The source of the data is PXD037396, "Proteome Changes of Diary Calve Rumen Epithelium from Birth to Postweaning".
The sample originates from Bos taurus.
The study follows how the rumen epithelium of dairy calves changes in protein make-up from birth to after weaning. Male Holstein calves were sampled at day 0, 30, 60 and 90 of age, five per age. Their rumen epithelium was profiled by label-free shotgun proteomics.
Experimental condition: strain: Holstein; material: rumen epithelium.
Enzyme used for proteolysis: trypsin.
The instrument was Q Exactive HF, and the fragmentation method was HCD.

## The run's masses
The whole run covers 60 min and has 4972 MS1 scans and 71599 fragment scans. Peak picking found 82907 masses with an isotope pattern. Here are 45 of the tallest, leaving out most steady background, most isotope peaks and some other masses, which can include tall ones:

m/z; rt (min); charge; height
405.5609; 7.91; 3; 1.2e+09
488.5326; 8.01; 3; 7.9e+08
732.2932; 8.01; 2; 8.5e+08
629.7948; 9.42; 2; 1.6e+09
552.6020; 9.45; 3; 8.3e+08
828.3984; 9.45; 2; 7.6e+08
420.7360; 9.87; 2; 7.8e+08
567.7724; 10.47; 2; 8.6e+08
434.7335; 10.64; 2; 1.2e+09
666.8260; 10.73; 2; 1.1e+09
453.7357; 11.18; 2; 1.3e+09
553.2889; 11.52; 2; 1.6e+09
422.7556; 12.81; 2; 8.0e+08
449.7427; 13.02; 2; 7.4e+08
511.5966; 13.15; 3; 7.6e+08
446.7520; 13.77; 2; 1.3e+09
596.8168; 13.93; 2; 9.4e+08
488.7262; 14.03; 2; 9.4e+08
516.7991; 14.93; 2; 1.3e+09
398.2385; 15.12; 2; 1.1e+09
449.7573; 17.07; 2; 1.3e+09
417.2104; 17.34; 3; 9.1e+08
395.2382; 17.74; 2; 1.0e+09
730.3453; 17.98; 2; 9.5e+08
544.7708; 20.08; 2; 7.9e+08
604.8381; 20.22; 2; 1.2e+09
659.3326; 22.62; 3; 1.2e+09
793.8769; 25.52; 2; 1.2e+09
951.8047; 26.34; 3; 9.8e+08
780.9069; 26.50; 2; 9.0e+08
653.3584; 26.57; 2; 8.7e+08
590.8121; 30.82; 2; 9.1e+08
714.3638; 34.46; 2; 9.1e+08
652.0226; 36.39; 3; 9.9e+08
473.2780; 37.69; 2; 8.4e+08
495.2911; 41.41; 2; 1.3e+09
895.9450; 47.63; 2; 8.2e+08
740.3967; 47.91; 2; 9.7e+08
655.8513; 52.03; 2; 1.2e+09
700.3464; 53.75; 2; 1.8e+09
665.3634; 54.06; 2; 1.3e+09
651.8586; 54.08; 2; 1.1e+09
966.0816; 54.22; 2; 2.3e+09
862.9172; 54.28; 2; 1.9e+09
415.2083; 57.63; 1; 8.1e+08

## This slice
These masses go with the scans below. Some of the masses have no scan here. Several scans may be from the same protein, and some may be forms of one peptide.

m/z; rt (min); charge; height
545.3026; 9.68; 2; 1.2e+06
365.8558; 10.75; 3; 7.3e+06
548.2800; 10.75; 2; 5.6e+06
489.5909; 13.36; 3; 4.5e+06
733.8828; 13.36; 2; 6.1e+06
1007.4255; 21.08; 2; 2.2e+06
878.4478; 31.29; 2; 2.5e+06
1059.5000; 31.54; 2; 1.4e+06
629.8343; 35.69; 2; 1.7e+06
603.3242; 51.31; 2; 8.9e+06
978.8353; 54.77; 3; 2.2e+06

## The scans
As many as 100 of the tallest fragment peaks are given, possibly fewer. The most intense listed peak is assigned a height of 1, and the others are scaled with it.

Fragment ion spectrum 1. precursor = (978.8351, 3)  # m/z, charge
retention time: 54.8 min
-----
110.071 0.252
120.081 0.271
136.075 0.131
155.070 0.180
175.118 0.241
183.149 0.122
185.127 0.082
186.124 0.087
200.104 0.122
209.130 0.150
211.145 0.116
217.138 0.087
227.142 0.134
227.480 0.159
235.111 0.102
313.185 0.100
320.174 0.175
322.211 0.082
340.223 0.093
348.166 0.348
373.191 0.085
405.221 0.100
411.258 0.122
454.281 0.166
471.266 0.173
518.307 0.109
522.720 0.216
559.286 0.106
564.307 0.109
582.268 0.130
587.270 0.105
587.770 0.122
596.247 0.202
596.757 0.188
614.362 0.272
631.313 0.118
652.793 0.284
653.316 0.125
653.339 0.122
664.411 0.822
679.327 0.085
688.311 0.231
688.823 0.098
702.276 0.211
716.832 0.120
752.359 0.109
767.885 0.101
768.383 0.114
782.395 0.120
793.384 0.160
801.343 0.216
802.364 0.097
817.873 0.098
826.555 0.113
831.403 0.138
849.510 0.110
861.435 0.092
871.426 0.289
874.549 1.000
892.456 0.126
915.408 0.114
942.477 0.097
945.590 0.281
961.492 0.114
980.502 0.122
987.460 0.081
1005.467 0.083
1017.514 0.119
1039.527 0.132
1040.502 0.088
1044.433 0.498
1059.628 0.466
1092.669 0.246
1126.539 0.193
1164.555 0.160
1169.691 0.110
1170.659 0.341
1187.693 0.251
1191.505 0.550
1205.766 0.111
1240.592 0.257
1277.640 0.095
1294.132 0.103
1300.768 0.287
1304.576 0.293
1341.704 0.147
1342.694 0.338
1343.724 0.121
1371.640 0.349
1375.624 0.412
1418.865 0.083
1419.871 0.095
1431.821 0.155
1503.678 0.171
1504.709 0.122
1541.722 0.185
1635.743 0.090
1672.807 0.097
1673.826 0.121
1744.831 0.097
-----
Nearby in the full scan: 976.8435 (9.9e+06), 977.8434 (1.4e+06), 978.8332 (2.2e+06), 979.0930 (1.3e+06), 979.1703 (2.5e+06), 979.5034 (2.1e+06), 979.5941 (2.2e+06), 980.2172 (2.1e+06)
Explained peaks: 454.281 -> y4, 664.411 -> y6, 874.549 -> y8, 945.590 -> y9, 1059.628 -> y10, 1187.693 -> y11, 1300.768 -> y12, 1431.821 -> y13, 702.276 -> b6, 801.343 -> b7, 915.408 -> b8, 1044.433 -> b9, 522.720 -> b9^2, 1191.505 -> b10, 596.247 -> b10^2, 1304.576 -> b11, 652.793 -> b11^2, 1375.624 -> b12, 688.311 -> b12^2, 1503.678 -> b13, 752.359 -> b13^2, 817.873 -> b14^2, 1170.659 -> y11-NH3, 235.111 -> a2, 183.149 -> int(PL-CO), 185.127 -> int(LA), 200.104 -> int(AQ), 211.145 -> int(PL), 313.185 -> int(LAQ), 373.191 -> int(QML), 405.221 -> int(PLGH), 518.307 -> int(PLGHI), 110.071 -> H immonium, 120.081 -> F immonium
Possible identities:
#1 DFSSHQVNEFLAQMLQNAPLPLGHIK (prob. 0.99)
From: Leukotriene A-4 hydrolase (LTA4H, Q3SZH7)

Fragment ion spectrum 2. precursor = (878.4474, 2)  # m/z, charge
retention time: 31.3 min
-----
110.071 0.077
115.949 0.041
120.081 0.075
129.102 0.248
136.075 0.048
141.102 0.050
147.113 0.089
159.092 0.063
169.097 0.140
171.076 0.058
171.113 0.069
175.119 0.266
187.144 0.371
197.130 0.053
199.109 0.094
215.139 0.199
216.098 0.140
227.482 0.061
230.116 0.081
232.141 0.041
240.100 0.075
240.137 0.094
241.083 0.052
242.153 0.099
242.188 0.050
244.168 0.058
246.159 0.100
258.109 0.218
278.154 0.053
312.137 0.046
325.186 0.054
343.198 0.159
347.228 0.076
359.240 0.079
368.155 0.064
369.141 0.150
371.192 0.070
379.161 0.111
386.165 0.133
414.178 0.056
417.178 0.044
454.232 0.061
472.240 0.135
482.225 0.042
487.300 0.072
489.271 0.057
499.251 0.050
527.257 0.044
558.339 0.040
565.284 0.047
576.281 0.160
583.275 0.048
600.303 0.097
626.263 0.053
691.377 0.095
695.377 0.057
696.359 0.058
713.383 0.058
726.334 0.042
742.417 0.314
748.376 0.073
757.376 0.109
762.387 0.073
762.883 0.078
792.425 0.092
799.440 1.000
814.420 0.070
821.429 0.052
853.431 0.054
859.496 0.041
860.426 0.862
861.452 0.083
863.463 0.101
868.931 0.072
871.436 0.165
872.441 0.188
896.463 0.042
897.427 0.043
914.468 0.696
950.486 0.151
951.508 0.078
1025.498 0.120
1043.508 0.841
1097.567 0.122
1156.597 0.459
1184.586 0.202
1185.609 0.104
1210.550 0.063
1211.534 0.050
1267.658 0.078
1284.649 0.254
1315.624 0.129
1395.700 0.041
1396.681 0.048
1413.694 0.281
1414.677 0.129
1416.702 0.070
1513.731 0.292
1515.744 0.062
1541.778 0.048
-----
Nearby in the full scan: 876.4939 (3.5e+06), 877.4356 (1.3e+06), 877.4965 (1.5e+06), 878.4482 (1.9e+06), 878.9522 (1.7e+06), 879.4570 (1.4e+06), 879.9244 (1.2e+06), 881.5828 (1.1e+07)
Explained peaks: 175.119 -> y1, 246.159 -> y2, 359.240 -> y3, 487.300 -> y4, 558.339 -> y5, 742.417 -> y7, 799.440 -> y8, 914.468 -> y9, 1043.508 -> y10, 1156.597 -> y11, 1284.649 -> y12, 1413.694 -> y13, 1541.778 -> y14, 215.139 -> b2, 343.198 -> b3, 472.240 -> b4, 600.303 -> b5, 713.383 -> b6, 896.463 -> y9-H2O, 1025.498 -> y10-H2O, 1395.700 -> y13-H2O, 1396.681 -> y13-NH3, 762.387 -> y14-H2O^2, 197.130 -> b2-H2O, 325.186 -> b3-H2O, 454.232 -> b4-H2O, 583.275 -> b5-NH3, 695.377 -> b6-H2O, 696.359 -> b6-NH3, 187.144 -> a2, 240.100 -> int(QE-H2O), 258.109 -> int(QE), 368.155 -> int(QEQ-H2O), 371.192 -> int(LQE), 386.165 -> int(QEQ), 499.251 -> int(LQEQ), 762.883 -> y14-H2O^2 iso1
Possible identities:
#1 TLQEQLEN[+0.9840]GPSAQLAR (prob. 0.99)
From: Ribosome binding protein 1 (RRBP1, F1MDC1)

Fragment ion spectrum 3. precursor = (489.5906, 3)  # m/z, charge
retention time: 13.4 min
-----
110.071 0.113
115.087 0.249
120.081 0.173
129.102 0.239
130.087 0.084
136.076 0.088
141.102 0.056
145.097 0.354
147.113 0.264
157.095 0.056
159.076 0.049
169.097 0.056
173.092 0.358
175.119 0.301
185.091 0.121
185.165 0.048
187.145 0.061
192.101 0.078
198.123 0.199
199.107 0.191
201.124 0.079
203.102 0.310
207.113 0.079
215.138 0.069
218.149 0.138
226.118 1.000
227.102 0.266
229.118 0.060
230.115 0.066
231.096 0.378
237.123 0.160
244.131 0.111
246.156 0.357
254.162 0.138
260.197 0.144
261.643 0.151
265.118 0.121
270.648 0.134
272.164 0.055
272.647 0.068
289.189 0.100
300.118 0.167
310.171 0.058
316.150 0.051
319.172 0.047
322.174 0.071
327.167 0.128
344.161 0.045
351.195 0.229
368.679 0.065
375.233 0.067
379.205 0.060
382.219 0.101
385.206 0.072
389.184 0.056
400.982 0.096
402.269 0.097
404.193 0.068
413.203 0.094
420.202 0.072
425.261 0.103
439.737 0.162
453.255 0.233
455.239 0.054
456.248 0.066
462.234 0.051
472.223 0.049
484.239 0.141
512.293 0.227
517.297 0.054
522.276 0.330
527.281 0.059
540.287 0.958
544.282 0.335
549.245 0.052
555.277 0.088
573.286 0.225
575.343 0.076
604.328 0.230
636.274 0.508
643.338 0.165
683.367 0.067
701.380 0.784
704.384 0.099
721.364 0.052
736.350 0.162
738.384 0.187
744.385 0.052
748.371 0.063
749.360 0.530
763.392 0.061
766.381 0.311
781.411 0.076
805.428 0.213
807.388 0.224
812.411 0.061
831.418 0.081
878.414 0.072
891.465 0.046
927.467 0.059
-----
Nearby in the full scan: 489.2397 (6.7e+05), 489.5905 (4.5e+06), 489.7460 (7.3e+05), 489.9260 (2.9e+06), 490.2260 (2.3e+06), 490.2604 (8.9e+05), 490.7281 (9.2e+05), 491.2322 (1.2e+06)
Explained peaks: 147.113 -> y1, 218.149 -> y2, 289.189 -> y3, 145.097 -> y3^2, 402.269 -> y4, 517.297 -> y5, 604.328 -> y6, 701.380 -> y7, 351.195 -> y7^2, 927.467 -> y9, 254.162 -> b2, 382.219 -> b3, 453.255 -> b4, 540.287 -> b5, 270.648 -> b5^2, 319.172 -> b6^2, 766.381 -> b7, 129.102 -> y1-H2O, 130.087 -> y1-NH3, 201.124 -> y2-NH3, 272.164 -> y3-NH3, 683.367 -> y7-H2O, 812.411 -> y8-H2O, 455.239 -> y9-H2O^2, 522.276 -> b5-H2O, 261.643 -> b5-H2O^2, 310.171 -> b6-H2O^2, 748.371 -> b7-H2O, 749.360 -> b7-NH3, 425.261 -> a4, 512.293 -> a5, 738.384 -> a7, 300.118 -> int(PSD), 316.150 -> int(SDL), 413.203 -> int(PSDL), 484.239 -> int(PSDLA), 555.277 -> int(PSDLAA)
Possible identities:
#1 RPQASPEPSDLAAK (prob. 0.99)
From: Ribosome binding protein 1 (RRBP1, F1MDC1)
Probable second peptide in the scan: TAAYGHFGR [z=2] - 173.092 -> b2, 175.119 -> y1, 379.205 -> y3, 573.286 -> y5, 736.350 -> y6, 807.388 -> y7

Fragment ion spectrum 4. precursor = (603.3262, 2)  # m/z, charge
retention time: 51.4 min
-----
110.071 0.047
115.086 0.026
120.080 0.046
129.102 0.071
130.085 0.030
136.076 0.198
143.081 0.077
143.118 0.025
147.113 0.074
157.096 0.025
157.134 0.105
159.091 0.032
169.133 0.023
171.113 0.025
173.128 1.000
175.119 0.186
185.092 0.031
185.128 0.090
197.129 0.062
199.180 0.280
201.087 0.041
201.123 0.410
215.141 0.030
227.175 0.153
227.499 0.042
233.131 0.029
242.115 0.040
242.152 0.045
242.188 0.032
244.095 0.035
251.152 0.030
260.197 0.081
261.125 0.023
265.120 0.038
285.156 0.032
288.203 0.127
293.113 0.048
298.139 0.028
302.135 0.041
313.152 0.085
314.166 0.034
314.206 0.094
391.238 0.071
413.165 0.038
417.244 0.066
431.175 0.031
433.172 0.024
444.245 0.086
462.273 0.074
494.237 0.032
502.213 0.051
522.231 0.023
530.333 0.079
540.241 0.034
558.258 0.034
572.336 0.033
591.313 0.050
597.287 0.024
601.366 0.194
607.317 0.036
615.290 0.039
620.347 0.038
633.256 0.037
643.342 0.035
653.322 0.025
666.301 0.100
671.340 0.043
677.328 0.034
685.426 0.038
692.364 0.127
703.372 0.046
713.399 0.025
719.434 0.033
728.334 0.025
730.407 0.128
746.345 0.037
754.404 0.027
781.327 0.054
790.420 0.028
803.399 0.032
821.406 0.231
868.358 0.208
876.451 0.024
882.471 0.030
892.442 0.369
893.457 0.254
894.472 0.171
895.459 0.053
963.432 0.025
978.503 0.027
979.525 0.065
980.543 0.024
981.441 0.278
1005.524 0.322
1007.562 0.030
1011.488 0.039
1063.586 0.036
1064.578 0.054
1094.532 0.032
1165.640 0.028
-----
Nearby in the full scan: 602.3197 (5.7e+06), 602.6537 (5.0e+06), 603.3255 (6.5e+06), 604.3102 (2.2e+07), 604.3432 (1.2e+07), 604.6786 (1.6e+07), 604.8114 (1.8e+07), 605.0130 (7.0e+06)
Explained peaks: 147.113 -> y1, 260.197 -> y2, 391.238 -> y3, 462.273 -> y4, 591.313 -> y5, 692.364 -> y6, 821.406 -> y7, 892.442 -> y8, 1005.524 -> y9, 201.123 -> b2, 314.206 -> b3, 129.102 -> y1-H2O, 130.085 -> y1-NH3, 242.188 -> y2-H2O, 803.399 -> y7-H2O, 173.128 -> a2, 302.135 -> int(AET), 431.175 -> int(AETE), 433.172 -> int(TEAM)
Possible identities:
#1 SILAETEAMLK (prob. 0.99)
From: Ribosome binding protein 1 (RRBP1, F1MDC1)

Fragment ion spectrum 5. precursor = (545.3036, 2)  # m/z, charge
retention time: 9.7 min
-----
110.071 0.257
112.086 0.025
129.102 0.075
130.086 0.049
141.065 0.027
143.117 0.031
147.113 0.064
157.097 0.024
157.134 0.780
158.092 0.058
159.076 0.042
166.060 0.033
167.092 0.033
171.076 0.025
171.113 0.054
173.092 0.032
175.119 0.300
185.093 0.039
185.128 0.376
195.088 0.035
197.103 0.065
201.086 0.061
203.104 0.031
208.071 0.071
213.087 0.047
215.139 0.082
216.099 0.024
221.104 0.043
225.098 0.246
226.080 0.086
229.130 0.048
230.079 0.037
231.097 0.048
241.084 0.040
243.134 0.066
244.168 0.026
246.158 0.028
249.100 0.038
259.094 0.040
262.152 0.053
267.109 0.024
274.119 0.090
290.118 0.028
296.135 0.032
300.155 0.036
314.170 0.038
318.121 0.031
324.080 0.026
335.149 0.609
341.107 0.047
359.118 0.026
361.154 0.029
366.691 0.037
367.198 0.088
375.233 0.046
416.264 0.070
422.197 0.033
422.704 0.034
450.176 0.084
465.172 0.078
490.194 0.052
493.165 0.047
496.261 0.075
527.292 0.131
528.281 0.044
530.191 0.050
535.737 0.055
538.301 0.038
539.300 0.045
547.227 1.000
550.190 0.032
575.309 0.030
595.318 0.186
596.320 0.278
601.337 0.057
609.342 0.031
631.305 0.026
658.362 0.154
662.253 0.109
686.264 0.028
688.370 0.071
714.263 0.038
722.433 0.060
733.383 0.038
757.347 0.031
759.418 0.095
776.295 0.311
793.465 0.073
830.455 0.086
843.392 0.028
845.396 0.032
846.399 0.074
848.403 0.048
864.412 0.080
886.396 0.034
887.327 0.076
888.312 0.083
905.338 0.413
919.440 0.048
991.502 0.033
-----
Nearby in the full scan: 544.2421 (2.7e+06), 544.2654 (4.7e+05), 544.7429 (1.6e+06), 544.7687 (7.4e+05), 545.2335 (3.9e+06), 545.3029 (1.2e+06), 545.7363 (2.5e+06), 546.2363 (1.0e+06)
Explained peaks: 175.119 -> y1, 496.261 -> y4, 609.342 -> y5, 722.433 -> y6, 793.465 -> y7, 159.076 -> b2, 296.135 -> b3, 158.092 -> y1-NH3, 141.065 -> b2-H2O, 759.418 -> b8-H2O, 110.071 -> H immonium, 112.086 -> R-NH3 immonium
Possible identities:
#1 ASHALLPSHR as its M+1 isotope (prob. 0.55)
From: Apoptotic chromatin condensation inducer 1 (ACIN1, A0ABI0NNR2), if the peptide is right

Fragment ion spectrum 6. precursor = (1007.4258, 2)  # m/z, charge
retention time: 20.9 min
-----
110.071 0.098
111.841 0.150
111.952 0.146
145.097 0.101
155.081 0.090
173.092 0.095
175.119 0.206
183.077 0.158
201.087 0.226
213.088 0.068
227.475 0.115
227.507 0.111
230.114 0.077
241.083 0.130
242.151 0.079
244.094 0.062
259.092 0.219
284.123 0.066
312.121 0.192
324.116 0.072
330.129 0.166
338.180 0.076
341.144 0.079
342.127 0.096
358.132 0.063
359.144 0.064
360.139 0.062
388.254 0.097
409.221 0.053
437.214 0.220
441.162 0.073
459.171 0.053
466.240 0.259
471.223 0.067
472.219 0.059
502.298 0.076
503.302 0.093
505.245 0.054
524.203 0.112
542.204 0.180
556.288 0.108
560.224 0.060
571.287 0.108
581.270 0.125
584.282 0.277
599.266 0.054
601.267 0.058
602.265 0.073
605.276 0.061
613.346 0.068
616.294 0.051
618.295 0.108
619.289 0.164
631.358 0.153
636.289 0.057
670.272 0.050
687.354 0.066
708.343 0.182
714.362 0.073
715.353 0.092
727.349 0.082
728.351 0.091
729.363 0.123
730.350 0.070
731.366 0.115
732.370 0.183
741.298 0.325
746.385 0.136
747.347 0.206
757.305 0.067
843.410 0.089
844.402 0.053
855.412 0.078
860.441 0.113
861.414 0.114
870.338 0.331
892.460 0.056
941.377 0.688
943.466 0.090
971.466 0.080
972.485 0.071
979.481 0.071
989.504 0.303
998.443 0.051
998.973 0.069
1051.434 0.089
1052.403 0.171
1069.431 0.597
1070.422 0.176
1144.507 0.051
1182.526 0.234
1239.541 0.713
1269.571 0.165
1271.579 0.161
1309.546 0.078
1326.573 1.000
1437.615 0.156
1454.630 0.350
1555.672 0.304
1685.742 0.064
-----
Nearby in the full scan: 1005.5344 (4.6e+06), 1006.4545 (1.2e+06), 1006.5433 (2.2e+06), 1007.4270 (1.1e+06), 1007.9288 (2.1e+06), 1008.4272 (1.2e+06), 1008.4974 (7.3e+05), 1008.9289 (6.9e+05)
Explained peaks: 175.119 -> y1, 338.180 -> y2, 466.240 -> y3, 581.270 -> y4, 741.298 -> y5, 870.338 -> y6, 941.377 -> y7, 1069.431 -> y8, 1182.526 -> y9, 1239.541 -> y10, 1326.573 -> y11, 1454.630 -> y12, 1555.672 -> y13, 201.087 -> b2, 330.129 -> b3, 459.171 -> b4, 560.224 -> b5, 1144.507 -> b11, 1051.434 -> y8-H2O, 1052.403 -> y8-NH3, 1309.546 -> y11-NH3, 1437.615 -> y12-NH3, 183.077 -> b2-H2O, 312.121 -> b3-H2O, 441.162 -> b4-H2O, 542.204 -> b5-H2O, 670.272 -> b6-H2O, 757.305 -> b7-H2O, 173.092 -> a2, 230.114 -> int(TQ), 241.083 -> int(EE-H2O), 242.151 -> int(LQ), 244.094 -> int(DQ), 259.092 -> int(EE), 342.127 -> int(EET-H2O), 360.139 -> int(EET)
Possible identities:
#1 EAEETQSGLQAEC[+57.0215]DQYR (prob. 0.99)
From: Ribosome binding protein 1 (RRBP1, F1MDC1)

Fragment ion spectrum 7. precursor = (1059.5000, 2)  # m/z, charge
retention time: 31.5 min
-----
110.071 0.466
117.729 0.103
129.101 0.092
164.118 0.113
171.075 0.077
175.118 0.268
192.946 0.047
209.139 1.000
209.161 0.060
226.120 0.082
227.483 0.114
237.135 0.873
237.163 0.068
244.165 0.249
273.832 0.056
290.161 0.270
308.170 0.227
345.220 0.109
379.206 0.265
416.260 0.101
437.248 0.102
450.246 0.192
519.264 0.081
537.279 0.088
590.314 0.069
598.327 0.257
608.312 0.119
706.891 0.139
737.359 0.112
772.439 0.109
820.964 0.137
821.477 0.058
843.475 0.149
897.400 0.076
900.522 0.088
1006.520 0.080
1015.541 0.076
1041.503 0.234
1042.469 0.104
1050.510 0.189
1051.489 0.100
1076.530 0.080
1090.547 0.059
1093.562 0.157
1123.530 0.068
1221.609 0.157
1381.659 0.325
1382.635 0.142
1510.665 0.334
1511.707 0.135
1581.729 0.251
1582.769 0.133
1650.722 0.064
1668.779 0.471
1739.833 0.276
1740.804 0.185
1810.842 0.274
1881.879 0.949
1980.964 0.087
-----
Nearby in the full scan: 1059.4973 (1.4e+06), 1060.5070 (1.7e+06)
Explained peaks: 175.118 -> y1, 345.220 -> y3, 416.260 -> y4, 772.439 -> y7, 843.475 -> y8, 1006.520 -> y9, 1093.562 -> y10, 1221.609 -> y11, 1381.659 -> y12, 1581.729 -> y14, 1668.779 -> y15, 1739.833 -> y16, 1810.842 -> y17, 1881.879 -> y18, 1980.964 -> y19, 237.135 -> b2, 308.170 -> b3, 379.206 -> b4, 450.246 -> b5, 537.279 -> b6, 608.312 -> b7, 737.359 -> b8, 897.400 -> b9, 1076.530 -> y10-NH3, 1650.722 -> y15-H2O, 290.161 -> b3-H2O, 519.264 -> b6-H2O, 590.314 -> b7-H2O, 209.139 -> a2, 1050.510 -> precursor-H2O^2, 110.071 -> H immonium
Possible identities:
#1 HVAAASAEC[+57.0215]QSYAQEVAGLR (prob. 0.99)
From: Ribosome binding protein 1 (RRBP1, F1MDC1)

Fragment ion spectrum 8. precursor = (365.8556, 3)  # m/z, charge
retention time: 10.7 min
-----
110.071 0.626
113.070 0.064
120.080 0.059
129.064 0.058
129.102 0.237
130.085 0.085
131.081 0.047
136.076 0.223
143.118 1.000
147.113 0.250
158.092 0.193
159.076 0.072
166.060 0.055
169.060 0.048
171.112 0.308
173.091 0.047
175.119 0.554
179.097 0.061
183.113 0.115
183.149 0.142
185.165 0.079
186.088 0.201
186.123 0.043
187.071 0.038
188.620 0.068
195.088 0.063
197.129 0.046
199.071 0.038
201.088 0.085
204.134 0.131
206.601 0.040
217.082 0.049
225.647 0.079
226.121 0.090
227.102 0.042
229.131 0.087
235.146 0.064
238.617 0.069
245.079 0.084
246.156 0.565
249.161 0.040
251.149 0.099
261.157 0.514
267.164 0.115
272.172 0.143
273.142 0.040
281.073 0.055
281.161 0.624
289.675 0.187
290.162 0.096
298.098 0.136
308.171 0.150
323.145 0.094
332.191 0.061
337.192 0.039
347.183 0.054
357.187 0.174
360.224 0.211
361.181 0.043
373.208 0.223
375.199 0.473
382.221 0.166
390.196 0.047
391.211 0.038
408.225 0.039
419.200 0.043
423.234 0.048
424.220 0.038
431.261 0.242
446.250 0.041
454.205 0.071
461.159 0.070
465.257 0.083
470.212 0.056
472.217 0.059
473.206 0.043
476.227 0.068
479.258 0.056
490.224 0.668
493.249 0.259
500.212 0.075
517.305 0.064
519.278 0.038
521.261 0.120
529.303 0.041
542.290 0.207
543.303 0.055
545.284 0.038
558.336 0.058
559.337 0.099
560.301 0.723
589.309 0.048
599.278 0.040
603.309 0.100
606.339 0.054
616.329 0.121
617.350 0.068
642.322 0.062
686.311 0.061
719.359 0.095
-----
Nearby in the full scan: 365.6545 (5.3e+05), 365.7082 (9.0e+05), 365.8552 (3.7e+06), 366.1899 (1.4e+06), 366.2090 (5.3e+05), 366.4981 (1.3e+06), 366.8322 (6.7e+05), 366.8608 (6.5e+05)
Explained peaks: 175.119 -> y1, 246.156 -> y2, 375.199 -> y3, 490.224 -> y4, 603.309 -> y5, 171.112 -> b2, 308.171 -> b3, 493.249 -> b5, 606.339 -> b6, 361.181 -> b7^2, 158.092 -> y1-NH3, 229.131 -> y2-NH3, 357.187 -> y3-H2O, 179.097 -> y3-H2O^2, 472.217 -> y4-H2O, 290.162 -> b3-H2O, 347.183 -> b4-H2O, 476.227 -> b5-NH3, 238.617 -> b5-NH3^2, 589.309 -> b6-NH3, 143.118 -> a2, 465.257 -> a5, 173.091 -> int(EA-CO), 186.088 -> int(GQ), 195.088 -> int(HG), 201.088 -> int(EA), 217.082 -> int(DE-CO), 245.079 -> int(DE), 251.149 -> int(LH), 323.145 -> int(HGQ), 110.071 -> H immonium
Possible identities:
#1 GLHGQLDEAR (prob. 0.99)
From: Ribosome binding protein 1 (RRBP1, F1MDC1)

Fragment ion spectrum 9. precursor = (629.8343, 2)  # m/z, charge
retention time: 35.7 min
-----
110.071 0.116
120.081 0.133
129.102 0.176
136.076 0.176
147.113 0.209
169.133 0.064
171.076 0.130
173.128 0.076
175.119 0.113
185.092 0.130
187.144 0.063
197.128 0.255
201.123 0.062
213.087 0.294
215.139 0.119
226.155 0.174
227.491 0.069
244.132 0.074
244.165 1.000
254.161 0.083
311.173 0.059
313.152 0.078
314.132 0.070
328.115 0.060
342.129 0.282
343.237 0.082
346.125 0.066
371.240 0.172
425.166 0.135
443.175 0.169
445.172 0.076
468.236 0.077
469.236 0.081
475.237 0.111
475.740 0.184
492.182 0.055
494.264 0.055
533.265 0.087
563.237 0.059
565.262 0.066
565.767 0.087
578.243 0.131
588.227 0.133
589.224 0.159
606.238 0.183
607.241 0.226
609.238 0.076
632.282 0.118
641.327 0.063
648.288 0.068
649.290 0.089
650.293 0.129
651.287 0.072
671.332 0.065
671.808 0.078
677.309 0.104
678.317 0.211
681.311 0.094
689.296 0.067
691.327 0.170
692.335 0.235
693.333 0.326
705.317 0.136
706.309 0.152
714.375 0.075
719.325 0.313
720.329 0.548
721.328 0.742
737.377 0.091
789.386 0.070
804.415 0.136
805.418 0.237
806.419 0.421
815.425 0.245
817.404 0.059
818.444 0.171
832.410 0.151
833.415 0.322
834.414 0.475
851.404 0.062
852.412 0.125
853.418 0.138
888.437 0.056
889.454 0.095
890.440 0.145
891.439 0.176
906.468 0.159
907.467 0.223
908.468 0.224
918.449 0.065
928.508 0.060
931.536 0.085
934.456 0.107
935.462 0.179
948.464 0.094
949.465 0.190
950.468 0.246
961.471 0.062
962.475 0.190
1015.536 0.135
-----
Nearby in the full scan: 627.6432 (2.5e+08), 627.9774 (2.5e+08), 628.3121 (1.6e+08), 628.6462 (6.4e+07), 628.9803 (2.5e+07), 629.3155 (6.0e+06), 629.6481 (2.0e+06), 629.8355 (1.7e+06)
Explained peaks: 175.119 -> y1, 371.240 -> y3, 714.375 -> y6, 815.425 -> y7, 928.508 -> y8, 1015.536 -> y9, 244.132 -> b3, 888.437 -> b9, 469.236 -> y4-NH3, 313.152 -> b4-H2O
Possible identities:
#1 SGVSITIDDPVR (prob. 0.90)
From: Apoptotic chromatin condensation inducer 1 (ACIN1, A0ABI0NNR2)

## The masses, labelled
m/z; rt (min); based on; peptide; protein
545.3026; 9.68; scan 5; ASHALLPSHR as its M+1 isotope (uncertain); ACIN1, if the peptide is right
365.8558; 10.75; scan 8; GLHGQLDEAR; RRBP1
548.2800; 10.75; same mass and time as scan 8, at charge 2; GLHGQLDEAR; RRBP1
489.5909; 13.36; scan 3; RPQASPEPSDLAAK; RRBP1
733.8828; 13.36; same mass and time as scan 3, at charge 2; RPQASPEPSDLAAK; RRBP1
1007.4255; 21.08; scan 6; EAEETQSGLQAEC[+57.0215]DQYR; RRBP1
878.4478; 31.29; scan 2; TLQEQLEN[+0.9840]GPSAQLAR; RRBP1
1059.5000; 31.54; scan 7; HVAAASAEC[+57.0215]QSYAQEVAGLR; RRBP1
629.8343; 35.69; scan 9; SGVSITIDDPVR; ACIN1
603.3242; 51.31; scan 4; SILAETEAMLK; RRBP1
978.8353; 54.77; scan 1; DFSSHQVNEFLAQMLQNAPLPLGHIK; LTA4H

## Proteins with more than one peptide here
- Scans 2, 3, 4, 6, 7 and 8: 6 peptides of Ribosome binding protein 1 (RRBP1, F1MDC1). These scans cover residues 934-949, 1090-1099, 1249-1262, 1265-1292 and 1357-1376 of its 1551 residues.